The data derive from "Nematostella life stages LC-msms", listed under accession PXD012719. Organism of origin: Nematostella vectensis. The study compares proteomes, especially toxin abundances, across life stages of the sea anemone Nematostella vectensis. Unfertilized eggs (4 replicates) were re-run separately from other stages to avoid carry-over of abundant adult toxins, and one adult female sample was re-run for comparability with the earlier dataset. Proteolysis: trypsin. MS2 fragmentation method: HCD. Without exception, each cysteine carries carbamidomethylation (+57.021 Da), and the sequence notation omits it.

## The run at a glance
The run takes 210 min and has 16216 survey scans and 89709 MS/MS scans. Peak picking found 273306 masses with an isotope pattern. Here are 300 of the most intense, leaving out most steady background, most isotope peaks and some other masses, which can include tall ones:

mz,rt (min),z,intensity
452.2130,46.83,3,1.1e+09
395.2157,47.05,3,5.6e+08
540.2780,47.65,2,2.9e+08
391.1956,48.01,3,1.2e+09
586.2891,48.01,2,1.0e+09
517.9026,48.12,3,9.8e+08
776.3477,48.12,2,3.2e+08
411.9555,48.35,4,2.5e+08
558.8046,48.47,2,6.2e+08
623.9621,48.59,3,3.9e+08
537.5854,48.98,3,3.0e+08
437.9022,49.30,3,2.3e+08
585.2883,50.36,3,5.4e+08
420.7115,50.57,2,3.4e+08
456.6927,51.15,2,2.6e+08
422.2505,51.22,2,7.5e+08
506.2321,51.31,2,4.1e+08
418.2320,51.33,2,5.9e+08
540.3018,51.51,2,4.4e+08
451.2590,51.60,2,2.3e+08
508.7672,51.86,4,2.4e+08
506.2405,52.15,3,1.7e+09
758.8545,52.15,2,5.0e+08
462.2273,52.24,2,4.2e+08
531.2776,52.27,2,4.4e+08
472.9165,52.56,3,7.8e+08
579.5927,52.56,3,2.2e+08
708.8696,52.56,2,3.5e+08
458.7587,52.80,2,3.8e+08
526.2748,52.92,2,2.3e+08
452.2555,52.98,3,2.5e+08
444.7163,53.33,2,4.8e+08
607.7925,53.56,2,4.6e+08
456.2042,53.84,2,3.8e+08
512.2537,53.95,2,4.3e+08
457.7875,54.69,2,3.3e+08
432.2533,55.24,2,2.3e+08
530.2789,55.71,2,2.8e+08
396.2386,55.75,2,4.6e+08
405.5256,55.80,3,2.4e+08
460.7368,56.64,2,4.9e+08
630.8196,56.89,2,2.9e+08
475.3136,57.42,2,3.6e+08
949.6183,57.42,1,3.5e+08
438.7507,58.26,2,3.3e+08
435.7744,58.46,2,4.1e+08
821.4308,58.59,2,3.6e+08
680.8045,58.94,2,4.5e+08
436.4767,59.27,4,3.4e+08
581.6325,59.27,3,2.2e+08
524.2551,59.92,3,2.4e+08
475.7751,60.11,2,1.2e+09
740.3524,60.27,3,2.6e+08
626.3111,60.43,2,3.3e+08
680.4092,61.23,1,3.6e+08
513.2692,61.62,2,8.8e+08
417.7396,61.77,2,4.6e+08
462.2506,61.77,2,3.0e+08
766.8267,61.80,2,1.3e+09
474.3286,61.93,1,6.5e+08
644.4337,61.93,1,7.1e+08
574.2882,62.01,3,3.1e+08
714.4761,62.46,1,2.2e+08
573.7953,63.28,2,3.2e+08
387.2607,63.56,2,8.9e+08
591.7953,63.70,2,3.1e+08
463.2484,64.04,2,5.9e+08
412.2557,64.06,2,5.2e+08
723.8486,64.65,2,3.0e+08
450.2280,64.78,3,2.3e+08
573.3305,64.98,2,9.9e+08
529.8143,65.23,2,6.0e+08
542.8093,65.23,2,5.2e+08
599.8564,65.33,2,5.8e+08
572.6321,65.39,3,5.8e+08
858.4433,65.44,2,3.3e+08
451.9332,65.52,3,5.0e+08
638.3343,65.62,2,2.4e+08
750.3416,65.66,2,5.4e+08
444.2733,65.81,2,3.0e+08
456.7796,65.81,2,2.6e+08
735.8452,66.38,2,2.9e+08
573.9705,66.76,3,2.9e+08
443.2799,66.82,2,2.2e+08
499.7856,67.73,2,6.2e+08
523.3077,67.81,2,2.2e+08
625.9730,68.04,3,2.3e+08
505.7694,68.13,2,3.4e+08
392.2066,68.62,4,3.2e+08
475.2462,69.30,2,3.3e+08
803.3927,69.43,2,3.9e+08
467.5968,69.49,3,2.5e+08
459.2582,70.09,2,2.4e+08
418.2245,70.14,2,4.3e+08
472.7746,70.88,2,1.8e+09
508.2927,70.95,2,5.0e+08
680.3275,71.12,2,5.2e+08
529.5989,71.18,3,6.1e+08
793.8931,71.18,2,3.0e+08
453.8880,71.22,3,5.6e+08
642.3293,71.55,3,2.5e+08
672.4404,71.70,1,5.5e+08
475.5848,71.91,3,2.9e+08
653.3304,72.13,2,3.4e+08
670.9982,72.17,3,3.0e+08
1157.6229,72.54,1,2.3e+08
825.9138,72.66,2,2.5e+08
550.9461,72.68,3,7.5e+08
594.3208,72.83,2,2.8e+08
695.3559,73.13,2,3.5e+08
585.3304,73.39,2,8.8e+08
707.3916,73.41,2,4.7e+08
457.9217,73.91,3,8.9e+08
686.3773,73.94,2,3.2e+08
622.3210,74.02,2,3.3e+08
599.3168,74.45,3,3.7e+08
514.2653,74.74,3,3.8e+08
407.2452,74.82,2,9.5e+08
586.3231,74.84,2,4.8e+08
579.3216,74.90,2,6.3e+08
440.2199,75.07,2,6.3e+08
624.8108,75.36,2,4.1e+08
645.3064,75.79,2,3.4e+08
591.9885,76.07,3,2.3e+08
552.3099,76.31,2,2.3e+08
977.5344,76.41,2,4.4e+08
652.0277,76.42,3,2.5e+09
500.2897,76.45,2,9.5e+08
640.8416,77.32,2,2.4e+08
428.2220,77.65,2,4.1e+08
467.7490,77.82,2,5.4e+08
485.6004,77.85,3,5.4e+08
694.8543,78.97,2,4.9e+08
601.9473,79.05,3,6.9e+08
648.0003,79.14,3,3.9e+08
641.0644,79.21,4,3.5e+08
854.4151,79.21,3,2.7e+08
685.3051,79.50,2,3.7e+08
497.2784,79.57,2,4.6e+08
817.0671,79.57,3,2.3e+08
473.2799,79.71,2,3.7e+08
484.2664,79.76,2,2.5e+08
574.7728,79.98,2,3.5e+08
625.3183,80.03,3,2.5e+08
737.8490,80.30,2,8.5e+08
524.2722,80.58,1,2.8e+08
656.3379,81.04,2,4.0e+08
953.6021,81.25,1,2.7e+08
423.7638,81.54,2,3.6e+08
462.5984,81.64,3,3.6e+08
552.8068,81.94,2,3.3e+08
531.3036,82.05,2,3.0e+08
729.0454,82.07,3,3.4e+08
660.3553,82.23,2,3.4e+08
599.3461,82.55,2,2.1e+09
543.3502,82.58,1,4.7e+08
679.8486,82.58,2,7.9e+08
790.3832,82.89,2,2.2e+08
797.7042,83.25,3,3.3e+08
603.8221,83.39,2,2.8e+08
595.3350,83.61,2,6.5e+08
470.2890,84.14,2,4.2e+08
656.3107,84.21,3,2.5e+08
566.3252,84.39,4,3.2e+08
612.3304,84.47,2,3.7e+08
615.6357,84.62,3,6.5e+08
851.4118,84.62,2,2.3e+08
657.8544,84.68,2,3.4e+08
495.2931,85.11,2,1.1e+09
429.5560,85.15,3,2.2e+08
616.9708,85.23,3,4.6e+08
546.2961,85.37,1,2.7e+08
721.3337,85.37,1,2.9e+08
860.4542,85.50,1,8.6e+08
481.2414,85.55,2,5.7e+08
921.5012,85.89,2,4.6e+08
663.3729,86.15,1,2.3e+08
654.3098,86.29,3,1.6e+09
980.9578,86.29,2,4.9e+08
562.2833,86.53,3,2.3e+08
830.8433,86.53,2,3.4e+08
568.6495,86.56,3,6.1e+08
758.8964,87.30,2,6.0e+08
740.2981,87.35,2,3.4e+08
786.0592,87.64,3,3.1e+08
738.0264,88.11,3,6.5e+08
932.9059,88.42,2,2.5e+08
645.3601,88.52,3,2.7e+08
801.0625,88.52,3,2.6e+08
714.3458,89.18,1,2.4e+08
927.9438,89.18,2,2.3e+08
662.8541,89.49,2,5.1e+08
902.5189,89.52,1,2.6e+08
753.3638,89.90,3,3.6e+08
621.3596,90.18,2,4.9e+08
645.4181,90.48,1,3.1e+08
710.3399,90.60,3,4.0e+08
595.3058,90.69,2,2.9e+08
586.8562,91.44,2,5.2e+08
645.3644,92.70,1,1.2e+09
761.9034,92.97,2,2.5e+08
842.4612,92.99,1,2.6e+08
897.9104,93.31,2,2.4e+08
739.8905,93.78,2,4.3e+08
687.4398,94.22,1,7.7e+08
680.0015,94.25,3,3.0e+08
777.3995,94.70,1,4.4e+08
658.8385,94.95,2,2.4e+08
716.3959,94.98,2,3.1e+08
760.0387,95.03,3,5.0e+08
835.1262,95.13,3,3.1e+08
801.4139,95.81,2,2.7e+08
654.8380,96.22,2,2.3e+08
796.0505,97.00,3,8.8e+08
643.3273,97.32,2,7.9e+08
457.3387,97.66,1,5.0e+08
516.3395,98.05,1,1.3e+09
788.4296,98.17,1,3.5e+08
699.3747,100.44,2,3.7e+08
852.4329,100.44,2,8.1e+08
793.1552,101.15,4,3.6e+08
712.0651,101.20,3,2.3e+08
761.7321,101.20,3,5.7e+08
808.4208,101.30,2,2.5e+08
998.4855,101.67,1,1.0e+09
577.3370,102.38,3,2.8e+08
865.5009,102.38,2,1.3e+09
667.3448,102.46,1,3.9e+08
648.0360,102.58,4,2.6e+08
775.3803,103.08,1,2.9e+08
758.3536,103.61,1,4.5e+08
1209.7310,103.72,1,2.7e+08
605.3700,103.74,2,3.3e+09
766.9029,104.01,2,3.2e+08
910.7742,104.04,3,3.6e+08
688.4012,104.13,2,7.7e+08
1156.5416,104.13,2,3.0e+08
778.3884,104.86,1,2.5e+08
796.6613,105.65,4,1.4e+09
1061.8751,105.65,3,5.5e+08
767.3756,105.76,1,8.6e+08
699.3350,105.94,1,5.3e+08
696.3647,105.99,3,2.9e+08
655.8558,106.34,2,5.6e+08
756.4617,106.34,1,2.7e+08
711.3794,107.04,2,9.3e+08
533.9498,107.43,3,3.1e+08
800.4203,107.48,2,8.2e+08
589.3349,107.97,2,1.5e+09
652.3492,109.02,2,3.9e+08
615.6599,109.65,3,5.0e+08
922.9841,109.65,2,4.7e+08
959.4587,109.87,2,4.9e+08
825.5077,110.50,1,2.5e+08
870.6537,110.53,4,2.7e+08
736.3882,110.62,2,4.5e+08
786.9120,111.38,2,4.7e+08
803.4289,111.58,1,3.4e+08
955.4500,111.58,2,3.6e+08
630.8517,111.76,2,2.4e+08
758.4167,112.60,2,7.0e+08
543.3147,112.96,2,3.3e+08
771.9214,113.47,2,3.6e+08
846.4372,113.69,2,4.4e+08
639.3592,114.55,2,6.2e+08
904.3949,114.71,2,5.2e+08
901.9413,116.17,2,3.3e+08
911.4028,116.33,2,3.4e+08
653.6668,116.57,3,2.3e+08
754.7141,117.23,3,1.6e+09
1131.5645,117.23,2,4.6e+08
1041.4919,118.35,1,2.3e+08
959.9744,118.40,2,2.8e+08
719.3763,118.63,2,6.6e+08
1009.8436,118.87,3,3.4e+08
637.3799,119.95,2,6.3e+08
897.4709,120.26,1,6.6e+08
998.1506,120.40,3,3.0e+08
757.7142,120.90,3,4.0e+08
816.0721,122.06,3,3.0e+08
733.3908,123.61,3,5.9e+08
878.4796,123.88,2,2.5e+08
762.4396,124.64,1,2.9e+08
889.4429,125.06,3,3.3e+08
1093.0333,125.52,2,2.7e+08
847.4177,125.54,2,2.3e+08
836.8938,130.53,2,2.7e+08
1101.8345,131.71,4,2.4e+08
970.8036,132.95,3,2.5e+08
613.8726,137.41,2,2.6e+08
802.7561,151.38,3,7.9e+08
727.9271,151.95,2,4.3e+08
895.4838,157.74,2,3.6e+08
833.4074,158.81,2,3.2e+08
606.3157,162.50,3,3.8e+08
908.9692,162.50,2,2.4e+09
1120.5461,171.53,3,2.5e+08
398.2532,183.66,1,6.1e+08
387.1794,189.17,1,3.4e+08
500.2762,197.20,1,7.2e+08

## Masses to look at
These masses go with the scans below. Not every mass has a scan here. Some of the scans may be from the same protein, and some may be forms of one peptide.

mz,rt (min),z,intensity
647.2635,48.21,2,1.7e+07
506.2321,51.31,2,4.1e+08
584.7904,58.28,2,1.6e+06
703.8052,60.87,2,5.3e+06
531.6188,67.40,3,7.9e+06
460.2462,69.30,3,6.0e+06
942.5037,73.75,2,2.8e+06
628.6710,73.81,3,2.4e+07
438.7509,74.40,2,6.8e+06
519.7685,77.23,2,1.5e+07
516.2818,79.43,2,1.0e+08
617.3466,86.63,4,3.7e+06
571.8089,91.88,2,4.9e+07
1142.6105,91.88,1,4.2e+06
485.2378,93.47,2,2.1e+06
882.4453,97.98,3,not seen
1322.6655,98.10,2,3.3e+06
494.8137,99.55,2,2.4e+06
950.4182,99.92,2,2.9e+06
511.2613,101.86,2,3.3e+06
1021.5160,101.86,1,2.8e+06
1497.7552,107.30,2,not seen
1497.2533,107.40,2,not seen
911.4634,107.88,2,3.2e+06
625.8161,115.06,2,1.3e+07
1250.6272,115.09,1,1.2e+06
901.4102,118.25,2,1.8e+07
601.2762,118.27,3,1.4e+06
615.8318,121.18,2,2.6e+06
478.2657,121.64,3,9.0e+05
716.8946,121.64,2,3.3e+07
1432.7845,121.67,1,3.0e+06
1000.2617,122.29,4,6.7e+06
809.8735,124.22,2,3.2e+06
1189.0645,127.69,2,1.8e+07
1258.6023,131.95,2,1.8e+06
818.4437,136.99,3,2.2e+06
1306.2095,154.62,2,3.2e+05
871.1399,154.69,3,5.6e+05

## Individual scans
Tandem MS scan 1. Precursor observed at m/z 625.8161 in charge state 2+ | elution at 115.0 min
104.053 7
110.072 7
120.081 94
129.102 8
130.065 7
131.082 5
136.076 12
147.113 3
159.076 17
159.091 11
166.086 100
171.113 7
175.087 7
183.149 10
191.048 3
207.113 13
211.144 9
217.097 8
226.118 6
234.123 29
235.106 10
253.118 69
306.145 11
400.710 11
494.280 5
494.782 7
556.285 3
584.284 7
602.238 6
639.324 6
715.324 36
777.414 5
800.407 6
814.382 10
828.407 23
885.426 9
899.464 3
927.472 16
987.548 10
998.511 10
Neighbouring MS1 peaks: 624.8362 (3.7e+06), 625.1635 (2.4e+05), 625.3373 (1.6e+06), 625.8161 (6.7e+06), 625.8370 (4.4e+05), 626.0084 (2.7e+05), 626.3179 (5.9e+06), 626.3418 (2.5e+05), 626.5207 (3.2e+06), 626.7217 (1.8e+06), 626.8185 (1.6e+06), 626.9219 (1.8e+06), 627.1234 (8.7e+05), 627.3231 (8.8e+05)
Annotated peaks:
166.086 → y1 +F
253.118 → y2 +S
171.113 → b2 +IG
584.284 → b5 +FEH
715.324 → b6 +M
828.407 → b7 +I
927.472 → b8 +V
998.511 → b9 +A
235.106 → y2-H2O
306.145 → y3-H2O
556.285 → a5
800.407 → a7
131.082 → int(AS-CO)
159.076 → int(AS)
104.053 → M immonium
110.072 → H immonium
120.081 → F immonium
Hits:
* IGFEHMIVASF, high

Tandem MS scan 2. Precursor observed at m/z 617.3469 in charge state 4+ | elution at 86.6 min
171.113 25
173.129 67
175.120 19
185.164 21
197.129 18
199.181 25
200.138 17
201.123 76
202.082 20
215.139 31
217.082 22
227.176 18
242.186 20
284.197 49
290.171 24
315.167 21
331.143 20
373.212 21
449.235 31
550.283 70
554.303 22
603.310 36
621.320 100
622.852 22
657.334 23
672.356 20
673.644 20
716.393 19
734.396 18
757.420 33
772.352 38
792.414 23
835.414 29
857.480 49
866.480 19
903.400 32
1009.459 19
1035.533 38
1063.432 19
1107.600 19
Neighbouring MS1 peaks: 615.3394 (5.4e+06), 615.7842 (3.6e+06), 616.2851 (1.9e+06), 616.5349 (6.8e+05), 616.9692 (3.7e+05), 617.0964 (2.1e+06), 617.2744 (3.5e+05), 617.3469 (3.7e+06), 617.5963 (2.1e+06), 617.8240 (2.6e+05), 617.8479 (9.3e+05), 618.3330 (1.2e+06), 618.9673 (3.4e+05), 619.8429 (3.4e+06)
Annotated peaks:
449.235 → y4
550.283 → y5 +T
621.320 → y6 +A
171.113 → b2 +GI
284.197 → b3 +I
622.852 → b11++
866.480 → b16++
603.310 → y6-H2O
716.393 → y7-H2O
757.420 → b14-H2O++
857.480 → b16-H2O++
Hits:
* GIILKPNLEEHLSSISIATSNTK selected as M+1, fairly high

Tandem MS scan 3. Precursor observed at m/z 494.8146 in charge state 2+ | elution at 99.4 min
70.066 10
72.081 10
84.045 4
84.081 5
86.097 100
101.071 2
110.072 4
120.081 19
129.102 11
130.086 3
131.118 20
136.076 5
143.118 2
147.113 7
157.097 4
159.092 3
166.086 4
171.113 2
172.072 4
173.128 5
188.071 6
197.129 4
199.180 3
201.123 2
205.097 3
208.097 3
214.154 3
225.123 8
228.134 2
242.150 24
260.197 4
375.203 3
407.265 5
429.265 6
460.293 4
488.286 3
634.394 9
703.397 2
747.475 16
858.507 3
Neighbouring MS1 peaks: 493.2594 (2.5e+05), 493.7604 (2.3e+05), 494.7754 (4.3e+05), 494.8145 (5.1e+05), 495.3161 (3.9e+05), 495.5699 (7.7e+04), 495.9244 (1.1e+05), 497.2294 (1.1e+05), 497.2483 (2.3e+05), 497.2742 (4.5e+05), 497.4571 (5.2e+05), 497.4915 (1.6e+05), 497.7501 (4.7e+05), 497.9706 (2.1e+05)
Annotated peaks:
147.113 → y1 +K
260.197 → y2 +I
407.265 → y3 +F
634.394 → y6 +GGI
747.475 → y7 +L
242.150 → b2 +LQ
129.102 → y1-H2O
130.086 → y1-NH3
858.507 → y8-NH3
225.123 → b2-NH3
214.154 → a2
143.118 → int(LG-CO)
171.113 → int(LG)
228.134 → int(LGG)
375.203 → int(GGIF)
84.045 → Q-NH3 immonium
84.081 → K-NH3 immonium
86.097 → L/I immonium
101.071 → Q immonium
120.081 → F immonium
Hits:
* LQLGGIFIK, high

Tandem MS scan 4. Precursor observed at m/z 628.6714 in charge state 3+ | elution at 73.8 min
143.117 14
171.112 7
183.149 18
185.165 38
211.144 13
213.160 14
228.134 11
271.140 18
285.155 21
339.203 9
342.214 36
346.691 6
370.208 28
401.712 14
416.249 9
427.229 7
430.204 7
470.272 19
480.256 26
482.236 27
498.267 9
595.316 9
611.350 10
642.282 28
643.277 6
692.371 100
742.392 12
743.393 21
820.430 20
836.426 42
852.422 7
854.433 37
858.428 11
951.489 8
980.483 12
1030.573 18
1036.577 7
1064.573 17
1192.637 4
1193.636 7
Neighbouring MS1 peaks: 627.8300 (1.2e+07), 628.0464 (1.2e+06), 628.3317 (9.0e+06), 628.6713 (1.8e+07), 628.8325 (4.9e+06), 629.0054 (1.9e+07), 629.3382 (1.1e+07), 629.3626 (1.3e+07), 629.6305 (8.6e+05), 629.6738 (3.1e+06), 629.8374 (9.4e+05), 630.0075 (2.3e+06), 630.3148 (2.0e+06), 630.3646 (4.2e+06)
Annotated peaks:
482.236 → y4
595.316 → y5 +I
692.371 → y6 +P
346.691 → y6++
820.430 → y7 +Q
1030.573 → y9 +PL
836.426 → y15++
213.160 → b2 +IV
370.208 → b7++
854.433 → b8 +D
951.489 → b9 +P
1064.573 → b10 +L
1192.637 → b11 +Q
401.712 → y7-H2O++
185.165 → a2
1036.577 → a10
183.149 → int(PL-CO)
211.144 → int(PL)
339.203 → int(PLQ)
430.204 → int(TGRD)
Hits:
* IVTGRDPDPLQPIYGSR, high

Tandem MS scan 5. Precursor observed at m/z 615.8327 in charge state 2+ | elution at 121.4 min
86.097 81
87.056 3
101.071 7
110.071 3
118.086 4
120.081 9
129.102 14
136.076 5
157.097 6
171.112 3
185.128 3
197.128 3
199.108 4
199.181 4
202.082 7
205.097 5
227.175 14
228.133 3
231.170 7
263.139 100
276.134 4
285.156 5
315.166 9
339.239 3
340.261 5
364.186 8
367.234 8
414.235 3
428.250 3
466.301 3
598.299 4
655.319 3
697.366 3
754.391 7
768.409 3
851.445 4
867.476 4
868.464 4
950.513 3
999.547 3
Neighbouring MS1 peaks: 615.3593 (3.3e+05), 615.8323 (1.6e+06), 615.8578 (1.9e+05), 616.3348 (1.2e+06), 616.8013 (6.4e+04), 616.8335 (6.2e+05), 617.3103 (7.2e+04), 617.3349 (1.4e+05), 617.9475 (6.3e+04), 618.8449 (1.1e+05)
Annotated peaks:
263.139 → y2 +PF
364.186 → y3 +T
197.128 → b2 +VP
367.234 → b4 +LG
466.301 → b5 +V
697.366 → b7 +CA
754.391 → b8 +G
867.476 → b9 +I
950.513 → b10-H2O
339.239 → a4
129.102 → int(GV-CO)
157.097 → int(GV)
171.112 → int(LG)
199.108 → int(TP)
598.299 → int(PLGVCA)
86.097 → L/I immonium
120.081 → F immonium
Hits:
* VPLGVCAGITPF, high

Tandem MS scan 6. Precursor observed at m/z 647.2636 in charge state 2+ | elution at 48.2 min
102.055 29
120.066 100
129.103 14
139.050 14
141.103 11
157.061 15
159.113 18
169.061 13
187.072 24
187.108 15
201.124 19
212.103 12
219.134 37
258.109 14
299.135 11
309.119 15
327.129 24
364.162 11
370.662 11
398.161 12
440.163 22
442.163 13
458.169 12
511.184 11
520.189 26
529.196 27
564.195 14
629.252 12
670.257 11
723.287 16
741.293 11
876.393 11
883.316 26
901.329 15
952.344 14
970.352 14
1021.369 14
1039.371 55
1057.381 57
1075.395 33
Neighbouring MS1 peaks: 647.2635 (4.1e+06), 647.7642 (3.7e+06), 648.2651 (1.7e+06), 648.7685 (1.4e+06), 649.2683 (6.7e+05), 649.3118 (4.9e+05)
Annotated peaks:
120.066 → y1 +T
219.134 → y2 +V
187.072 → b2 +EG
258.109 → b3 +A
670.257 → b7
741.293 → b8 +A
901.329 → b9 +C
1075.395 → b11 +SS
201.124 → y2-H2O
169.061 → b2-H2O
327.129 → b4-H2O
458.169 → b5-H2O
723.287 → b8-H2O
883.316 → b9-H2O
442.163 → b9-H2O++
970.352 → b10-H2O
1057.381 → b11-H2O
529.196 → b11-H2O++
102.055 → a1
159.113 → int(SV-CO)
187.108 → int(SV)
Hits:
* EGASMGHACSSVT, high

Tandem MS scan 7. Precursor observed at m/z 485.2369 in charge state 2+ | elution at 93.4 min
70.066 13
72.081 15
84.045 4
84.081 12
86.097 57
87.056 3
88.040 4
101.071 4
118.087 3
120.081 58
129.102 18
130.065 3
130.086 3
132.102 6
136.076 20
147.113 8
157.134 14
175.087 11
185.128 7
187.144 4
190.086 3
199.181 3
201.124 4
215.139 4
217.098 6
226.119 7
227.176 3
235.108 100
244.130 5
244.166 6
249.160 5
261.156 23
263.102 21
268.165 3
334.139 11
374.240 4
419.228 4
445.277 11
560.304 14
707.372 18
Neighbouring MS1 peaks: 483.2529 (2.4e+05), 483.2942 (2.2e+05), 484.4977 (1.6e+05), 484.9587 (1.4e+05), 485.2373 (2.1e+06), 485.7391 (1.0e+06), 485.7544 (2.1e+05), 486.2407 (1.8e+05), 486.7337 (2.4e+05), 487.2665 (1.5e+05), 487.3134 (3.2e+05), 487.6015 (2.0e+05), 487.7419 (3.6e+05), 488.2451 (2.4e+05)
Annotated peaks:
147.113 → y1 +K
261.156 → y2 +N
374.240 → y3 +I
445.277 → y4 +A
560.304 → y5 +D
707.372 → y6 +F
263.102 → b2 +DF
129.102 → y1-H2O
130.086 → y1-NH3
244.130 → y2-NH3
88.040 → a1
235.108 → a2
157.134 → int(AI-CO)
185.128 → int(AI)
334.139 → int(FDA)
84.081 → K-NH3 immonium
86.097 → L/I immonium
87.056 → N immonium
120.081 → F immonium
Hits:
* DFFDAINK, high

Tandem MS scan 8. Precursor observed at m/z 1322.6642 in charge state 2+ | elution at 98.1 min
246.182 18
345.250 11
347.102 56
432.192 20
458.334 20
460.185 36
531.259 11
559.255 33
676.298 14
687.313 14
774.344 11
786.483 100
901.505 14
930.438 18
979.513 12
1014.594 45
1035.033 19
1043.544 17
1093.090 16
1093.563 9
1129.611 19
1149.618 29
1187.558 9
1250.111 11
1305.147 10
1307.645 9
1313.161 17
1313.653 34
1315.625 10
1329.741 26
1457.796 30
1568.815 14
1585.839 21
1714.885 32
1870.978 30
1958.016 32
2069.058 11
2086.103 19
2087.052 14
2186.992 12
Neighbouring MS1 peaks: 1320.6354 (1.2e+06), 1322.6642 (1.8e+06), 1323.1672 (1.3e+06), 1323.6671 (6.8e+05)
Annotated peaks:
246.182 → y2 +VK
345.250 → y3 +V
458.334 → y4 +I
786.483 → y7 +GRD
901.505 → y8 +D
1014.594 → y9 +L
1129.611 → y10 +D
1329.741 → y12 +SL
1457.796 → y14 +GA
1585.839 → y15 +Q
1714.885 → y16 +E
1870.978 → y18 +GV
1958.016 → y19 +S
979.513 → y19++
1043.544 → y20++ +Q
1093.090 → y21++ +V
1149.618 → y22++ +L
347.102 → b3 +ACD
460.185 → b4 +L
559.255 → b5 +V
687.313 → b6 +Q
774.344 → b7 +S
930.438 → b9 +GV
2186.992 → b21
1568.815 → y15-NH3
2069.058 → y20-NH3
1035.033 → y20-NH3++
432.192 → a4
531.259 → a5
1313.653 → precursor-H2O++
Hits:
* ACDLVQSGVEQGASLDLDGRDIVVK, high

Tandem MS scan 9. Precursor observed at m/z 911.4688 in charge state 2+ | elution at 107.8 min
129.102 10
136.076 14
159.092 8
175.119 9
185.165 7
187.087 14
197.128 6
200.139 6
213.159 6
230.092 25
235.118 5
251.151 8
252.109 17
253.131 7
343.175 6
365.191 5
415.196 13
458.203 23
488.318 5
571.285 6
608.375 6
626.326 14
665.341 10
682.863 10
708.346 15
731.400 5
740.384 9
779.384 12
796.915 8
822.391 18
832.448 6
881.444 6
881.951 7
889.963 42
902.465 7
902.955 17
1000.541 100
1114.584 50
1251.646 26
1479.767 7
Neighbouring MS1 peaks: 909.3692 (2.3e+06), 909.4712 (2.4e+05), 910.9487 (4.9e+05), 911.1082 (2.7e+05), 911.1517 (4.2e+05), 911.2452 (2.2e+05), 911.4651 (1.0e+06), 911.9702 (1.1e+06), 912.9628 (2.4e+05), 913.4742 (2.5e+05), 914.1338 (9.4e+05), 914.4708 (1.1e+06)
Annotated peaks:
175.119 → y1 +R
488.318 → y4 +VIT
731.400 → y6 +NE
832.448 → y7 +T
1000.541 → y9 +PA
1114.584 → y10 +N
1251.646 → y11 +H
626.326 → y11++
682.863 → y12++ +L
1479.767 → y13 +D
740.384 → y13++
796.915 → y14++ +I
230.092 → b1 +(carb)-W
343.175 → b2 +I
458.203 → b3 +D
571.285 → b4 +L
708.346 → b5 +H
822.391 → b6 +N
902.465 → precursor-H2O++
902.955 → precursor-NH3++
185.165 → int(VI-CO)
213.159 → int(VI)
251.151 → int(LH)
252.109 → int(HN)
365.191 → int(LHN)
159.092 → W immonium
Hits:
* (carb)-WIDLHNPATNEVITR, fairly high

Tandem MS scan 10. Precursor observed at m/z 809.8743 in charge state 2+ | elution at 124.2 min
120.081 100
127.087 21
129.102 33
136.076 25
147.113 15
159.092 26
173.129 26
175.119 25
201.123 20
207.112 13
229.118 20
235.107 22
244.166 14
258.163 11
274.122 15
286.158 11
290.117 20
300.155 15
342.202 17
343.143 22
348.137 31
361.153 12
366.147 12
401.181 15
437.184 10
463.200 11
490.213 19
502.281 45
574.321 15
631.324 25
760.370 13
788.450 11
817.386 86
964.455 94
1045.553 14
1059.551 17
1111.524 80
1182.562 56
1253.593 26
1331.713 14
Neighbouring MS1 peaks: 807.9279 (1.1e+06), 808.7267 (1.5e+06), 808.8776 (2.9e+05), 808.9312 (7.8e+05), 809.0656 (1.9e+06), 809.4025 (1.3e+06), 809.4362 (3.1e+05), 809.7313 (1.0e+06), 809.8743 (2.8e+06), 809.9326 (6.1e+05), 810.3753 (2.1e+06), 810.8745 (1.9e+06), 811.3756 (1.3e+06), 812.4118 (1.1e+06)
Annotated peaks:
175.119 → y1 +R
502.281 → y4 +PVM
631.324 → y5 +E
760.370 → y6 +E
817.386 → y7 +G
964.455 → y8 +F
1111.524 → y9 +F
1182.562 → y10 +A
1253.593 → y11 +A
235.107 → b2 +FS
366.147 → b3 +M
437.184 → b4 +A
348.137 → b3-H2O
490.213 → b5-H2O
207.112 → a2
274.122 → int(MAA)
290.117 → int(SMA)
361.153 → int(SMAA)
120.081 → F immonium
Hits:
* FSMAAFFGEEPVMR, high

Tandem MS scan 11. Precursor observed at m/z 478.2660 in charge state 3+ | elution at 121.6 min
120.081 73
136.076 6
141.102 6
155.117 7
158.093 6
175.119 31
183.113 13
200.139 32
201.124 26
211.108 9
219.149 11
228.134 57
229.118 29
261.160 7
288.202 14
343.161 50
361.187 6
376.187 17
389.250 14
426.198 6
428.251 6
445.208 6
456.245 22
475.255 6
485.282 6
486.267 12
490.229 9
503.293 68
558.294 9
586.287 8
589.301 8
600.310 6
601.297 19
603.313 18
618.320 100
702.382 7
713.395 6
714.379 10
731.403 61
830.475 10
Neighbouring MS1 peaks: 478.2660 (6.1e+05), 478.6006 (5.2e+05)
Annotated peaks:
175.119 → y1 +R
288.202 → y2 +L
389.250 → y3 +T
503.293 → y4 +N
618.320 → y5 +D
731.403 → y6 +L
830.475 → y7 +V
228.134 → b2 +NL
343.161 → b3 +D
456.245 → b4 +I
603.313 → b5 +F
702.382 → b6 +V
158.093 → y1-NH3
485.282 → y4-H2O
486.267 → y4-NH3
600.310 → y5-H2O
601.297 → y5-NH3
713.395 → y6-H2O
714.379 → y6-NH3
211.108 → b2-NH3
586.287 → b5-NH3
200.139 → a2
428.251 → a4
201.124 → int(LD-CO)
229.118 → int(LD)
261.160 → int(IF)
376.187 → int(DIF)
475.255 → int(DIFV)
120.081 → F immonium
Hits:
* NLDIFVLDNTLR, high

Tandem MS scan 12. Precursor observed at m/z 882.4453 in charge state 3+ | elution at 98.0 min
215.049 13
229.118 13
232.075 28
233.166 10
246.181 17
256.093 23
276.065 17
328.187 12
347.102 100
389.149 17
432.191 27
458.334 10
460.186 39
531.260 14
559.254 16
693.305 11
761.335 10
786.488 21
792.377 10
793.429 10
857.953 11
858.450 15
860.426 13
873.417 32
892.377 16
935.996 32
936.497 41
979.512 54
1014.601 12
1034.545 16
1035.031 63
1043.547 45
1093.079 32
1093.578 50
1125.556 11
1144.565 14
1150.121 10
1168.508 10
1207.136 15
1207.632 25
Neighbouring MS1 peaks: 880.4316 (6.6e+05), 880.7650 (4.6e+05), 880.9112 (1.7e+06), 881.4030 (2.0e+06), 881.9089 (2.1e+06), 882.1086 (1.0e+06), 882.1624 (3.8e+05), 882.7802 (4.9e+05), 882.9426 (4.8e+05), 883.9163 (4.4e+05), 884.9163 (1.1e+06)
Annotated peaks:
246.181 → y2 +VK
458.334 → y4 +IV
786.488 → y7 +GRD
1014.601 → y9 +LD
793.429 → y15++
857.953 → y16++ +E
935.996 → y18++ +GV
979.512 → y19++ +S
1043.547 → y20++ +Q
1093.079 → y21++ +V
1207.136 → y23++ +DL
232.075 → b2 +AC
347.102 → b3 +D
460.186 → b4 +L
559.254 → b5 +V
1034.545 → y20-H2O++
1035.031 → y20-NH3++
432.191 → a4
531.260 → a5
229.118 → int(DL)
276.065 → int(CD)
328.187 → int(DLV)
389.149 → int(CDL)
858.450 → y16++ 13C
936.497 → y18++ 13C
1093.578 → y21++ 13C
1207.632 → y23++ 13C
Hits:
* ACDLVQSGVEQGASLDLDGRDIVVK selected as M+1, high

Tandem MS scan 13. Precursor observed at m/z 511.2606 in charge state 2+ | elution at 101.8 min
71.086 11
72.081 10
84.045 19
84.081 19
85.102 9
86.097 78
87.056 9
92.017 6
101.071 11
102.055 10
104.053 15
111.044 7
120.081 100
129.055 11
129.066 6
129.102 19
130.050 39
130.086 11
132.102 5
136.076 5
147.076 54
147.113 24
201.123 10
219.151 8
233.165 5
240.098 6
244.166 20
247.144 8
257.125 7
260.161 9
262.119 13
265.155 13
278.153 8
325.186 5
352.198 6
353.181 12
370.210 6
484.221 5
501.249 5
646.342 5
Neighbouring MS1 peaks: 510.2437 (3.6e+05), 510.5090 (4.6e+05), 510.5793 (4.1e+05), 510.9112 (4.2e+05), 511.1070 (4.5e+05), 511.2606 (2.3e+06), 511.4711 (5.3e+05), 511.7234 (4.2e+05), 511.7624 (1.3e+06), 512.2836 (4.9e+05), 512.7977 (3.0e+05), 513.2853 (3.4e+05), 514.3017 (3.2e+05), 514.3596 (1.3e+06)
Annotated peaks:
147.076 → y1 +Q
260.161 → y2 +L
257.125 → b2 +QQ
370.210 → b3 +I
501.249 → b4 +M
129.066 → y1-H2O
130.050 → y1-NH3
240.098 → b2-NH3
352.198 → b3-H2O
353.181 → b3-NH3
484.221 → b4-NH3
101.071 → a1
262.119 → int(FN)
84.045 → Q-NH3 immonium
86.097 → L/I immonium
87.056 → N immonium
104.053 → M immonium
120.081 → F immonium
Hits:
* QQIMFNLQ, high

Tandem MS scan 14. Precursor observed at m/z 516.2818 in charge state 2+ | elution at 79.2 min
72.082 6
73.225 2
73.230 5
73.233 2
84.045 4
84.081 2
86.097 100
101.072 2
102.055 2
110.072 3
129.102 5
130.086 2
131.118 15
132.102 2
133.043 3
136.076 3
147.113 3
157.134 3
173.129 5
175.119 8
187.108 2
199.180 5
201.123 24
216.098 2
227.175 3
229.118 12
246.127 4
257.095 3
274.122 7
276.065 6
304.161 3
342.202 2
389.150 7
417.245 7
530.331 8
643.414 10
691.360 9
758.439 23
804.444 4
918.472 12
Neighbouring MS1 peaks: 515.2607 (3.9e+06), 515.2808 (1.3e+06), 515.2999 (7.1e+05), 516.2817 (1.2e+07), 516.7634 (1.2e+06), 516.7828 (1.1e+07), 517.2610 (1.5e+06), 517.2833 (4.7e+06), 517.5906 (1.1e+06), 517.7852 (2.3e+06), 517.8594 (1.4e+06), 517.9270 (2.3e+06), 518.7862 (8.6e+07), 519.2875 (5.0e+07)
Annotated peaks:
175.119 → y1 +R
304.161 → y2 +E
417.245 → y3 +L
530.331 → y4 +L
643.414 → y5 +L
758.439 → y6 +D
918.472 → y7 +C
274.122 → b2 +IC
389.150 → b3 +D
246.127 → a2
199.180 → int(LL-CO)
201.123 → int(DL-CO)
227.175 → int(LL)
229.118 → int(DL)
276.065 → int(CD)
342.202 → int(DLL)
84.045 → E-H2O immonium
86.097 → L/I immonium
102.055 → E immonium
133.043 → C(cam) immonium
Hits:
* ICDLLLER, high

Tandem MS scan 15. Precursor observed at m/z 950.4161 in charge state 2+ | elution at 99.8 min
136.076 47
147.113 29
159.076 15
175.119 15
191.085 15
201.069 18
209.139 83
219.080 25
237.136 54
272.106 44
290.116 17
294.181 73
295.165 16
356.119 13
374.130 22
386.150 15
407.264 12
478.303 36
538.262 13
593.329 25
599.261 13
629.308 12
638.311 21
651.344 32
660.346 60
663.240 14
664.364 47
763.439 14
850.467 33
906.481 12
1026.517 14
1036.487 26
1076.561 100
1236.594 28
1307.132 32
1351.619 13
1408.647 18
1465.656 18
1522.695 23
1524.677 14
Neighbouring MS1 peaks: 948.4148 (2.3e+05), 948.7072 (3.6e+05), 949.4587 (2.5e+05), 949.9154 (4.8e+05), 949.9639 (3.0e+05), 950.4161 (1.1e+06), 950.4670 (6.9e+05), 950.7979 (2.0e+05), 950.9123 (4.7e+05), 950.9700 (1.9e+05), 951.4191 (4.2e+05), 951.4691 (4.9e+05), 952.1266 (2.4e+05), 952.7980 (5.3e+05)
Annotated peaks:
147.113 → y1 +K
294.181 → y2 +F
407.264 → y3 +I
478.303 → y4 +A
593.329 → y5 +D
664.364 → y6 +A
763.439 → y7 +V
850.467 → y8 +S
1076.561 → y10 +PE
1236.594 → y11 +C
1351.619 → y12 +D
1408.647 → y13 +G
1465.656 → y14 +G
1522.695 → y15 +G
219.080 → b2 +MS
290.116 → b3 +A
663.240 → b8
201.069 → b2-H2O
272.106 → b3-H2O
191.085 → a2
159.076 → int(SA)
Hits:
* MSASGGGDCPESVADAIFK selected as M+1, high

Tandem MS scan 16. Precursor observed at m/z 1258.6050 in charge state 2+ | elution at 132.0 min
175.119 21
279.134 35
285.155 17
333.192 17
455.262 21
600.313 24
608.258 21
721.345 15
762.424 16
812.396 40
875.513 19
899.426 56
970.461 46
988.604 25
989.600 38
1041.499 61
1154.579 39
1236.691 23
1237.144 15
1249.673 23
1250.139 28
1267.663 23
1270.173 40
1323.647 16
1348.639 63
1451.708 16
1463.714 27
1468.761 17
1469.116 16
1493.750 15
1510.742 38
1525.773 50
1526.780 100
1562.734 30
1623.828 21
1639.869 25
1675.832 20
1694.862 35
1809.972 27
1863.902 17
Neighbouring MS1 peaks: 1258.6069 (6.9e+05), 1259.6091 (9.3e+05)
Annotated peaks: nothing assigned
Hits: unknown

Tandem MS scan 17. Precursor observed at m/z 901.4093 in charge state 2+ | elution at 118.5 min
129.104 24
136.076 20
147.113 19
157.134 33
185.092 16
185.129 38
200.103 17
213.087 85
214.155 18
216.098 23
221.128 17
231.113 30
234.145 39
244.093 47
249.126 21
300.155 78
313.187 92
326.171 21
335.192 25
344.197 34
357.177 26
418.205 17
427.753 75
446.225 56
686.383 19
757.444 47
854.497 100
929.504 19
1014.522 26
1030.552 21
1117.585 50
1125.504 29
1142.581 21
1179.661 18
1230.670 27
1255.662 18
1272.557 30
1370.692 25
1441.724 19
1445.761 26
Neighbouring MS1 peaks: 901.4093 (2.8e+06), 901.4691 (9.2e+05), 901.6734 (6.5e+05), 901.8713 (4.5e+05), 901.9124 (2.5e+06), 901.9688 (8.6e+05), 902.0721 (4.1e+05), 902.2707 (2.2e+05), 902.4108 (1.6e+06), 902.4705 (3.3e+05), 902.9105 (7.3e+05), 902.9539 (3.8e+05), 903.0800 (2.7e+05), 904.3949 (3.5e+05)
Annotated peaks:
147.113 → y1 +K
234.145 → y2 +S
446.225 → y4 +PD
1272.557 → y11
185.129 → b2 +AL
300.155 → b3 +D
157.134 → a2
Hits:
* ALDMVFGMDQFTPDSK, fairly high

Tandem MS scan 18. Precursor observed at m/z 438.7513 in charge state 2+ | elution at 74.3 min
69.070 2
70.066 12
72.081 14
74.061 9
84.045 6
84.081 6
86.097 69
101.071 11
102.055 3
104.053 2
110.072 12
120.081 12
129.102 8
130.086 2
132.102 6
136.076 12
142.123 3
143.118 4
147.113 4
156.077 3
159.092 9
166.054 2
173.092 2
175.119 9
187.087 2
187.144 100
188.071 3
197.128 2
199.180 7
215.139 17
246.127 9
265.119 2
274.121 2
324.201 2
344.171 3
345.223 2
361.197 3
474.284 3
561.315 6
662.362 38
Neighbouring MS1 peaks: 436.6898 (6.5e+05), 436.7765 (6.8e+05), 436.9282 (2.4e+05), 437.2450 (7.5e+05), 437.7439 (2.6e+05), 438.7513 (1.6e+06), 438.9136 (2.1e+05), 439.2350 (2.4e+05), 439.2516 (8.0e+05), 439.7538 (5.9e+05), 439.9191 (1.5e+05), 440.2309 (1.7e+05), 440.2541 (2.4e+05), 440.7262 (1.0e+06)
Annotated peaks:
175.119 → y1 +R
361.197 → y2 +W
474.284 → y3 +L
561.315 → y4 +S
662.362 → y5 +T
215.139 → b2 +TI
344.171 → y2-NH3
197.128 → b2-H2O
74.061 → a1
187.144 → a2
86.097 → L/I immonium
159.092 → W immonium
Hits:
* TITSLWR, fairly high

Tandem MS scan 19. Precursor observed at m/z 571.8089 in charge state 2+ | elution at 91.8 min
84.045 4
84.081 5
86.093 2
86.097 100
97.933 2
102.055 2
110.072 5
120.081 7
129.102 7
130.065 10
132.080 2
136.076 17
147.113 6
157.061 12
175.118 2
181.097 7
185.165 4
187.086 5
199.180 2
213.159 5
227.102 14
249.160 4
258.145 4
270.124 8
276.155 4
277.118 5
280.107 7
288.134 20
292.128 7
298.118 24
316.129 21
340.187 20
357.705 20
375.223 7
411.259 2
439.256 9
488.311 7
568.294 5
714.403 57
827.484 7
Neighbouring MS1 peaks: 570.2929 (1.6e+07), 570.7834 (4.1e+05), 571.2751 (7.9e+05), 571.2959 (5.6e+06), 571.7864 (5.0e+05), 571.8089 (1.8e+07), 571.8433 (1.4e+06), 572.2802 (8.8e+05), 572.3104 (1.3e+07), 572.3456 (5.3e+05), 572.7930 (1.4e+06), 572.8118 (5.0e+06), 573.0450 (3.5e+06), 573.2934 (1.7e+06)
Annotated peaks:
147.113 → y1 +K
276.155 → y2 +E
375.223 → y3 +V
488.311 → y4 +I
714.403 → y6 +PE
357.705 → y6++
827.484 → y7 +I
316.129 → b2 +EW
129.102 → y1-H2O
258.145 → y2-H2O
298.118 → b2-H2O
102.055 → a1
288.134 → a2
185.165 → int(IV-CO)
213.159 → int(IV)
227.102 → int(PE)
340.187 → int(IPE)
439.256 → int(PEIV)
568.294 → int(PEIVE)
84.045 → E-H2O immonium
84.081 → K-NH3 immonium
86.097 → L/I immonium
Hits:
* EWIPEIVEK, high

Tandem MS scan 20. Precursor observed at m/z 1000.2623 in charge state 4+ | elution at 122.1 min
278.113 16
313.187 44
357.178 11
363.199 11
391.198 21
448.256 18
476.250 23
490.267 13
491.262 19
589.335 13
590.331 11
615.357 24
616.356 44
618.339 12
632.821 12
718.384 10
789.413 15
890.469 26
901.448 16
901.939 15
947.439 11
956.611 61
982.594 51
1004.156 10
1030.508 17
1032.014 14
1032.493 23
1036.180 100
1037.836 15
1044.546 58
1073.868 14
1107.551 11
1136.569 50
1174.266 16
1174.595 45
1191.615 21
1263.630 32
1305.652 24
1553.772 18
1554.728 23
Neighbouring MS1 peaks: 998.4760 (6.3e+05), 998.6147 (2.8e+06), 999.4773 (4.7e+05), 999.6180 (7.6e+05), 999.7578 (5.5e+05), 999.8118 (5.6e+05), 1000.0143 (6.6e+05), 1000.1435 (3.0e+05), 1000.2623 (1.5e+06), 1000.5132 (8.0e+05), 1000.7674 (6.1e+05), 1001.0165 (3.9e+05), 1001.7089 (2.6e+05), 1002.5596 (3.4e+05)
Annotated peaks:
618.339 → y5
1044.546 → y9
1191.615 → y10 +F
1305.652 → y11 +N
789.413 → y14++ +SGK
1553.772 → y27++
1036.180 → y27+++
1073.868 → y28+++ +L
1107.551 → y29+++ +T
1136.569 → y30+++ +S
1174.266 → y31+++ +L
313.187 → b3 +VVN
476.250 → b4 +Y
589.335 → b5 +L
1174.595 → y10-NH3
448.256 → a4
278.113 → int(NY)
391.198 → int(NYL)
490.267 → int(VNYL)
Hits:
* VVNYLSTLPPEDRPFGIVYEESGKNFPETVGVWTR selected as M+2, fairly high

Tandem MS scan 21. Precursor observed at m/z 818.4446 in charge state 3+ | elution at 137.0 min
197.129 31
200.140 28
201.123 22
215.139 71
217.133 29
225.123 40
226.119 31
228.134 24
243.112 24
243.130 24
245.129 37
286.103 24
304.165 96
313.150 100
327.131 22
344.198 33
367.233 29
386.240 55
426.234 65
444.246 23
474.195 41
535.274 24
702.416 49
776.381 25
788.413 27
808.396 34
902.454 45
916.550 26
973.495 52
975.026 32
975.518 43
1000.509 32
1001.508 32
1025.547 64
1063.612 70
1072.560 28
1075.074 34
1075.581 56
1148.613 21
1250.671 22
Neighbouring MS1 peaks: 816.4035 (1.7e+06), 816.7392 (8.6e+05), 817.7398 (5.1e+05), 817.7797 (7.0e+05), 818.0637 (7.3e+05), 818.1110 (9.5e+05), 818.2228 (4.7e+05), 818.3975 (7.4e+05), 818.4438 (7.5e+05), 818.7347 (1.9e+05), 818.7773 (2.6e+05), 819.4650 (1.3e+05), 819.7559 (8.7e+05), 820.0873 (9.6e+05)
Annotated peaks:
1000.509 → y8
243.130 → b2 +EL
225.123 → b2-H2O
215.139 → a2
1001.508 → y8 13C
Hits:
* ELGIGNAIIEIDLVYNGIDYKK selected as M+3, very low
* ELGIGN(deam)AIIEIDLVYNGIDYKK selected as M+2, very low
* ELGIGNAIIEIDLVYN(deam)GIDYKK selected as M+2, very low
Either deamidation, or the instrument picked a heavier isotope.

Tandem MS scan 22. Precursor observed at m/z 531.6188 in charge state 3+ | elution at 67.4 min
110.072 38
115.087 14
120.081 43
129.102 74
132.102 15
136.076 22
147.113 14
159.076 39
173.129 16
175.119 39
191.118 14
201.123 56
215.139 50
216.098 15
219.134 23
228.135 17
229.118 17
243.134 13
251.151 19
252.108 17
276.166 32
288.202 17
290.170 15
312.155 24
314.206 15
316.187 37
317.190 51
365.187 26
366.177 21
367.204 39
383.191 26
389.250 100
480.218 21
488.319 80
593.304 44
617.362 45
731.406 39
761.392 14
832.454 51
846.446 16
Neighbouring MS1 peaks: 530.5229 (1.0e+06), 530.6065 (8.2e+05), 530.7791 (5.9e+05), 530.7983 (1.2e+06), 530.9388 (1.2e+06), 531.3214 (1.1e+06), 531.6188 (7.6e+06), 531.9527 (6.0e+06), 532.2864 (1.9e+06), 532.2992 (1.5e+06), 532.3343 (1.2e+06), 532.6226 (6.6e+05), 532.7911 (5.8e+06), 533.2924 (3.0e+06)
Relative to scan 9, this peptide measures about 229.09 Da lighter. Recurring here: that scan's y1, y4, y6 and y7. Shifted by that mass: that scan's b3 to 229.118 (b2 here), b6 to 593.304 (b5 here).
Annotated peaks:
175.119 → y1 +R
276.166 → y2 +T
389.250 → y3 +I
488.319 → y4 +V
617.362 → y5 +E
731.406 → y6 +N
832.454 → y7 +T
229.118 → b2 +ID
593.304 → b5 +LHN
761.392 → b7 +PA
201.123 → a2
314.206 → a3
215.139 → int(IT)
216.098 → int(TN)
251.151 → int(LH)
252.108 → int(HN)
366.177 → int(DLH)
480.218 → int(DLHN)
110.072 → H immonium
Hits:
* IDLHNPATNEVITR, high

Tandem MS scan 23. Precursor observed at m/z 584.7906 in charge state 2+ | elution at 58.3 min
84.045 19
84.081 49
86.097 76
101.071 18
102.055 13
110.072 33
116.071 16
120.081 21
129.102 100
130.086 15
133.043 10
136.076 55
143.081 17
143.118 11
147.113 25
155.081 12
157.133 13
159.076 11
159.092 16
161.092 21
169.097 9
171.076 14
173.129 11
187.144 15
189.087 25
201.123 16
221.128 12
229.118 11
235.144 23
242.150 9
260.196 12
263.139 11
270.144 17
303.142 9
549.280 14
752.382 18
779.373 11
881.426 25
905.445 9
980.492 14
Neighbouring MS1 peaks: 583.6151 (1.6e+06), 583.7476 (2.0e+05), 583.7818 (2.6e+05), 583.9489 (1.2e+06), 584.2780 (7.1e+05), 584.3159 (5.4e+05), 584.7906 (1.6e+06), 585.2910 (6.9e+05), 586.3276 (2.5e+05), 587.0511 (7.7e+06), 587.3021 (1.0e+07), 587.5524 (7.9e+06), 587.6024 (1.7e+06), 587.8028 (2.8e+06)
Annotated peaks:
147.113 → y1 +K
260.196 → y2 +L
752.382 → y6
881.426 → y7 +E
980.492 → y8 +V
189.087 → b2 +ST
129.102 → y1-H2O
130.086 → y1-NH3
171.076 → b2-H2O
270.144 → b3-H2O
161.092 → a2
84.045 → E-H2O immonium
84.081 → K-NH3 immonium
86.097 → L/I immonium
102.055 → E immonium
136.076 → Y immonium
Hits:
* STVEYEAELK, high

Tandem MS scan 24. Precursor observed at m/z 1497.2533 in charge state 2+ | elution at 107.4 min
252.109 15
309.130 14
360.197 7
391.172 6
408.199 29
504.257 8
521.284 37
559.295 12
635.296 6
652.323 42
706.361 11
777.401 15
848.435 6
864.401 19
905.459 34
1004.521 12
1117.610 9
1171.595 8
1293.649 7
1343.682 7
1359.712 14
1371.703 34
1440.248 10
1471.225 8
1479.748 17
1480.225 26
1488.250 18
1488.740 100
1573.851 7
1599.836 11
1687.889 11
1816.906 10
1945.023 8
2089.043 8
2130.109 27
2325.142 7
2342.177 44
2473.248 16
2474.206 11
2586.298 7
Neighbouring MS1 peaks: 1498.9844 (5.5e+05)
Annotated peaks:
360.197 → y3 +GQR
559.295 → y6 +GAA
706.361 → y7 +F
777.401 → y8 +A
848.435 → y9 +A
905.459 → y10 +G
1004.521 → y11 +V
1117.610 → y12 +L
1359.712 → y14 +NQ
1573.851 → y16 +TI
1687.889 → y17 +N
1816.906 → y18 +E
1945.023 → y19 +K
2130.109 → y21 +AN
2342.177 → y23 +PD
1171.595 → y23++
2473.248 → y24 +M
2586.298 → y25 +I
1293.649 → y25++
1371.703 → y27++ +GV
1440.248 → y28++ +H
252.109 → b2 +NH
309.130 → b3 +G
408.199 → b4 +V
521.284 → b5 +I
652.323 → b6 +M
864.401 → b8 +PD
2089.043 → b19
2325.142 → y23-NH3
391.172 → b4-NH3
504.257 → b5-NH3
635.296 → b6-NH3
2474.206 → b24-H2O
1488.250 → precursor-H2O++
1488.740 → precursor-NH3++
Hits:
* NHGVIMPDANKENTINQLVGAAFGAAGQR, high

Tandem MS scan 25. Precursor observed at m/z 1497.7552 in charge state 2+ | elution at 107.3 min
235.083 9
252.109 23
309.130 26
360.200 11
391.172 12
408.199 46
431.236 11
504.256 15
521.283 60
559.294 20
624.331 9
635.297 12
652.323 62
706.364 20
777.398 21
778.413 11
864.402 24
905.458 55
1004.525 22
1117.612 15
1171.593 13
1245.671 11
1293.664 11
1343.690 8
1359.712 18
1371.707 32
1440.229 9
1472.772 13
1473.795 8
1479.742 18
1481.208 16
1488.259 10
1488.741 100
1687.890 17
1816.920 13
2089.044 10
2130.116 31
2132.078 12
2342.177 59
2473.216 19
Annotated peaks:
360.200 → y3 +GQR
431.236 → y4 +A
559.294 → y6 +GA
706.364 → y7 +F
777.398 → y8 +A
905.458 → y10 +GA
1004.525 → y11 +V
1117.612 → y12 +L
1245.671 → y13 +Q
1359.712 → y14 +N
1687.890 → y17 +NTI
1816.920 → y18 +E
2130.116 → y21 +ANK
2342.177 → y23 +PD
1171.593 → y23++
2473.216 → y24 +M
1293.664 → y25++ +I
1371.707 → y27++ +GV
1440.229 → y28++ +H
252.109 → b2 +NH
309.130 → b3 +G
408.199 → b4 +V
521.283 → b5 +I
652.323 → b6 +M
864.402 → b8 +PD
2089.044 → b19
778.413 → y16-H2O++
235.083 → b2-NH3
391.172 → b4-NH3
504.256 → b5-NH3
635.297 → b6-NH3
624.331 → a6
1488.259 → precursor-H2O++
1488.741 → precursor-NH3++
Hits:
* NHGVIMPDANKENTINQLVGAAFGAAGQR selected as M+1, high

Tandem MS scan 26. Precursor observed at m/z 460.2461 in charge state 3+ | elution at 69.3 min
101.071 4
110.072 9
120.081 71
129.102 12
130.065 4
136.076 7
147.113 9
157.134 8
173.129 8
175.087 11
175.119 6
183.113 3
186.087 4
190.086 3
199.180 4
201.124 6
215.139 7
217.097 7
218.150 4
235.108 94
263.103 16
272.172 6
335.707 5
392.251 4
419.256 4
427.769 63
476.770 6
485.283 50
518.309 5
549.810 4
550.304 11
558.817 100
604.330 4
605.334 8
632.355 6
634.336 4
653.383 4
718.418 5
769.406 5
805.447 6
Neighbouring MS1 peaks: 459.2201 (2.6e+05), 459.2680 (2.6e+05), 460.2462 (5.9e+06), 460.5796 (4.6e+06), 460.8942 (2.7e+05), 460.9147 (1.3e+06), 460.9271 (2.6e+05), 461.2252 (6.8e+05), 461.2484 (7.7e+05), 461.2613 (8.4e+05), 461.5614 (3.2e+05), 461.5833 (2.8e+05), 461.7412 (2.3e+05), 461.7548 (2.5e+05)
Annotated peaks:
175.119 → y1 +R
272.172 → y2 +P
335.707 → y5++ +NKR
392.251 → y6++ +I
427.769 → y7++ +A
485.283 → y8++ +D
558.817 → y9++ +F
632.355 → y10++ +F
263.103 → b2 +DF
653.383 → y5-NH3
419.256 → y7-NH3++
476.770 → y8-NH3++
549.810 → y9-H2O++
550.304 → y9-NH3++
235.108 → a2
120.081 → F immonium
Hits:
* DFFDAINKRPR, high

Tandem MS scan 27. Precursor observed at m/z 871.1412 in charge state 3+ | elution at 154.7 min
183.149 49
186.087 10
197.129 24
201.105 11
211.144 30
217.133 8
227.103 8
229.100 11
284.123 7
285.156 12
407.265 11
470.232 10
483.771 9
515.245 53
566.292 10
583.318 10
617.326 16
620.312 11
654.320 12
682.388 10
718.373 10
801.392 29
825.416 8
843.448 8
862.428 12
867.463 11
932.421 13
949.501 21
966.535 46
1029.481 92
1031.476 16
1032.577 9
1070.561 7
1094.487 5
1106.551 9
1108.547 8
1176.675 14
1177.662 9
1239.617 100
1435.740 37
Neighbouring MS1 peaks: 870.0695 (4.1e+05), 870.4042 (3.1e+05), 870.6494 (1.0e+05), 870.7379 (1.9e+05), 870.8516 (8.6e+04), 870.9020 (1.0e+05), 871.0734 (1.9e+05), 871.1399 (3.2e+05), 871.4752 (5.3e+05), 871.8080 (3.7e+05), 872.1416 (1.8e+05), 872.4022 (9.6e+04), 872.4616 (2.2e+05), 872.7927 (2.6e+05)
Annotated peaks:
654.320 → y6
801.392 → y7 +F
932.421 → y8 +M
1029.481 → y9 +P
515.245 → y9++
1239.617 → y11 +PL
620.312 → y11++
1435.740 → y13 +PV
718.373 → y13++
186.087 → b2 +AN
285.156 → b3 +V
470.232 → b5 +GQ
583.318 → b6 +I
867.463 → b9 +GIN
966.535 → b10 +V
1176.675 → b12 +PI
566.292 → b6-NH3
949.501 → b10-NH3
183.149 → int(PI-CO)
197.129 → int(VP)
201.105 → int(PM-CO)
211.144 → int(PI)
229.100 → int(PM)
407.265 → int(VPIP)
Hits:
* ANVGQIGINVPIPVPLPMFSFTGSR, high

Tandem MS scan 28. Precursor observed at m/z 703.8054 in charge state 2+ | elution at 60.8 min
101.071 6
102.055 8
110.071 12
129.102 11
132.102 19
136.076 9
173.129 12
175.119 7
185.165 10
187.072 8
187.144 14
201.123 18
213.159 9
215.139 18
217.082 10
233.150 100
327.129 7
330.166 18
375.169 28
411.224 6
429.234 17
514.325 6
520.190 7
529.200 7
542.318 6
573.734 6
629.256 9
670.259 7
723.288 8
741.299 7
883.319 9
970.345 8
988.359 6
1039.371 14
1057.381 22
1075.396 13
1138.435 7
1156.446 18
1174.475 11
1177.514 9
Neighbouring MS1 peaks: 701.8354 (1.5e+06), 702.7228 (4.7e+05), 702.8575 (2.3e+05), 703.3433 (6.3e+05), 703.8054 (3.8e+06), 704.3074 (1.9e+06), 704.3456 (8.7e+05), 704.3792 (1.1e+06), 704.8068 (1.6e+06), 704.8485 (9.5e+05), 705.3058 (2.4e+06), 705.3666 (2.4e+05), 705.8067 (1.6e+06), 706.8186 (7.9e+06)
Against scan 6, the neutral mass is about 113.08 Da heavier. The peaks in common include that scan's b2, b7, b8 and b11. Shifted by that mass: that scan's y1 to 233.150 (y2 here).
Annotated peaks:
132.102 → y1 +L
233.150 → y2 +T
187.072 → b2 +EG
670.259 → b7
741.299 → b8 +A
988.359 → b10 +CS
1075.396 → b11 +S
1174.475 → b12 +V
215.139 → y2-H2O
327.129 → b4-H2O
723.288 → b8-H2O
883.319 → b9-H2O
970.345 → b10-H2O
1057.381 → b11-H2O
529.200 → b11-H2O++
1156.446 → b12-H2O
629.256 → b13-H2O++
102.055 → a1
173.129 → int(VT-CO)
201.123 → int(VT)
110.071 → H immonium
Hits:
* EGASMGHACSSVTL, high

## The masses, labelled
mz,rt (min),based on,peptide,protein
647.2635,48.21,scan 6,EGASMGHACSSVT,Uncharacterized protein (A7SN52)
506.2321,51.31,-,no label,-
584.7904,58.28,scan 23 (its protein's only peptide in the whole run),STVEYEAELK,AAA+ ATPase domain-containing protein (A7S1M1) (rests on one peptide)
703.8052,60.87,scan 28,EGASMGHACSSVTL,Uncharacterized protein (A7SN52)
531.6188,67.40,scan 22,IDLHNPATNEVITR,methylmalonate-semialdehyde dehydrogenase (CoA acylating) (A7RGP1)
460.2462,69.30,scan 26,DFFDAINKRPR,Uncharacterized protein (A7SN52)
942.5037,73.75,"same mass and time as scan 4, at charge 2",IVTGRDPDPLQPIYGSR,Uncharacterized protein (A7SN52)
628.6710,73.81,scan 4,IVTGRDPDPLQPIYGSR,Uncharacterized protein (A7SN52)
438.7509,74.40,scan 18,TITSLWR,methylmalonate-semialdehyde dehydrogenase (CoA acylating) (A7RGP1)
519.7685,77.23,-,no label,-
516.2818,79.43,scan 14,ICDLLLER,Uncharacterized protein (A7SN52)
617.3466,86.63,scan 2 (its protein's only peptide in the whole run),GIILKPNLEEHLSSISIATSNTK selected as M+1,AAA+ ATPase domain-containing protein (A7S1M1) (rests on one peptide)
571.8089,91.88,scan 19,EWIPEIVEK,methylmalonate-semialdehyde dehydrogenase (CoA acylating) (A7RGP1)
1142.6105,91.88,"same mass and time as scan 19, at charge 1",EWIPEIVEK,methylmalonate-semialdehyde dehydrogenase (CoA acylating) (A7RGP1)
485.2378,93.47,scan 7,DFFDAINK,Uncharacterized protein (A7SN52)
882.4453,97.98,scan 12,ACDLVQSGVEQGASLDLDGRDIVVK selected as M+1,methylmalonate-semialdehyde dehydrogenase (CoA acylating) (A7RGP1)
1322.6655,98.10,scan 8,ACDLVQSGVEQGASLDLDGRDIVVK,methylmalonate-semialdehyde dehydrogenase (CoA acylating) (A7RGP1)
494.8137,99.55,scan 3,LQLGGIFIK,Splicing factor 3A subunit 1 (A7RES3)
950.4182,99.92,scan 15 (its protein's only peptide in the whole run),MSASGGGDCPESVADAIFK selected as M+1,VWFA domain-containing protein (A7RZA7) (rests on one peptide)
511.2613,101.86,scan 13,QQIMFNLQ,methylmalonate-semialdehyde dehydrogenase (CoA acylating) (A7RGP1)
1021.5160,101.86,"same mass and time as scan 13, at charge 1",QQIMFNLQ,methylmalonate-semialdehyde dehydrogenase (CoA acylating) (A7RGP1)
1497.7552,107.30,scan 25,NHGVIMPDANKENTINQLVGAAFGAAGQR selected as M+1,methylmalonate-semialdehyde dehydrogenase (CoA acylating) (A7RGP1)
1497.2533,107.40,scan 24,NHGVIMPDANKENTINQLVGAAFGAAGQR,methylmalonate-semialdehyde dehydrogenase (CoA acylating) (A7RGP1)
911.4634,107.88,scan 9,(carb)-WIDLHNPATNEVITR,methylmalonate-semialdehyde dehydrogenase (CoA acylating) (A7RGP1)
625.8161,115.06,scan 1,IGFEHMIVASF,Uncharacterized protein (A7SN52)
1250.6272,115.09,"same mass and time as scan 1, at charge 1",IGFEHMIVASF,Uncharacterized protein (A7SN52)
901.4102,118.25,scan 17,ALDMVFGMDQFTPDSK,a variant or close relative of Uncharacterized protein (A7SN52)
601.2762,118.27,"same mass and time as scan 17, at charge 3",ALDMVFGMDQFTPDSK,a variant or close relative of Uncharacterized protein (A7SN52)
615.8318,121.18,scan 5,VPLGVCAGITPF,methylmalonate-semialdehyde dehydrogenase (CoA acylating) (A7RGP1)
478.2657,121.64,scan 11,NLDIFVLDNTLR,Uncharacterized protein (A7SN52)
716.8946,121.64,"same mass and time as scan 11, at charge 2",NLDIFVLDNTLR,Uncharacterized protein (A7SN52)
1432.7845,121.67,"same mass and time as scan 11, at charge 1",NLDIFVLDNTLR,Uncharacterized protein (A7SN52)
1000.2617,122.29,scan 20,VVNYLSTLPPEDRPFGIVYEESGKNFPETVGVWTR selected as M+2,Uncharacterized protein (A7SN52)
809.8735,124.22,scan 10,FSMAAFFGEEPVMR,Uncharacterized protein (A7SN52)
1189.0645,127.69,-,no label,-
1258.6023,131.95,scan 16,no label,-
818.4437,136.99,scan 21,ELGIGNAIIEIDLVYNGIDYKK selected as M+3 (only a guess),"Uncharacterized protein (A7SN52), if the peptide is right"
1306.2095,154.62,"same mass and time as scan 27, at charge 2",ANVGQIGINVPIPVPLPMFSFTGSR,methylmalonate-semialdehyde dehydrogenase (CoA acylating) (A7RGP1)
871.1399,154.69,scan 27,ANVGQIGINVPIPVPLPMFSFTGSR,methylmalonate-semialdehyde dehydrogenase (CoA acylating) (A7RGP1)

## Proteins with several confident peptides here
- Scans 1, 4, 6, 7, 10, 11, 14, 17, 20, 26 and 28: 11 peptides of Uncharacterized protein (NEMVEDRAFT_v1g246312, A7SN52) or of its close relatives. Scan 21 may belong here too.
- Scans 2 and 23: 2 peptides of AAA+ ATPase domain-containing protein (NEMVEDRAFT_v1g165363, A7S1M1). These scans cover residues 176-185 and 321-343 of its 508 residues.
- Scans 5, 8, 9, 12, 13, 18, 19, 22, 24, 25 and 27: 9 peptides of methylmalonate-semialdehyde dehydrogenase (CoA acylating) (NEMVEDRAFT_v1g177644, A7RGP1). These scans cover residues 52-66, 98-105, 170-181, 284-312, 327-335, 363-387, 460-484 and 507-513 of its 530 residues.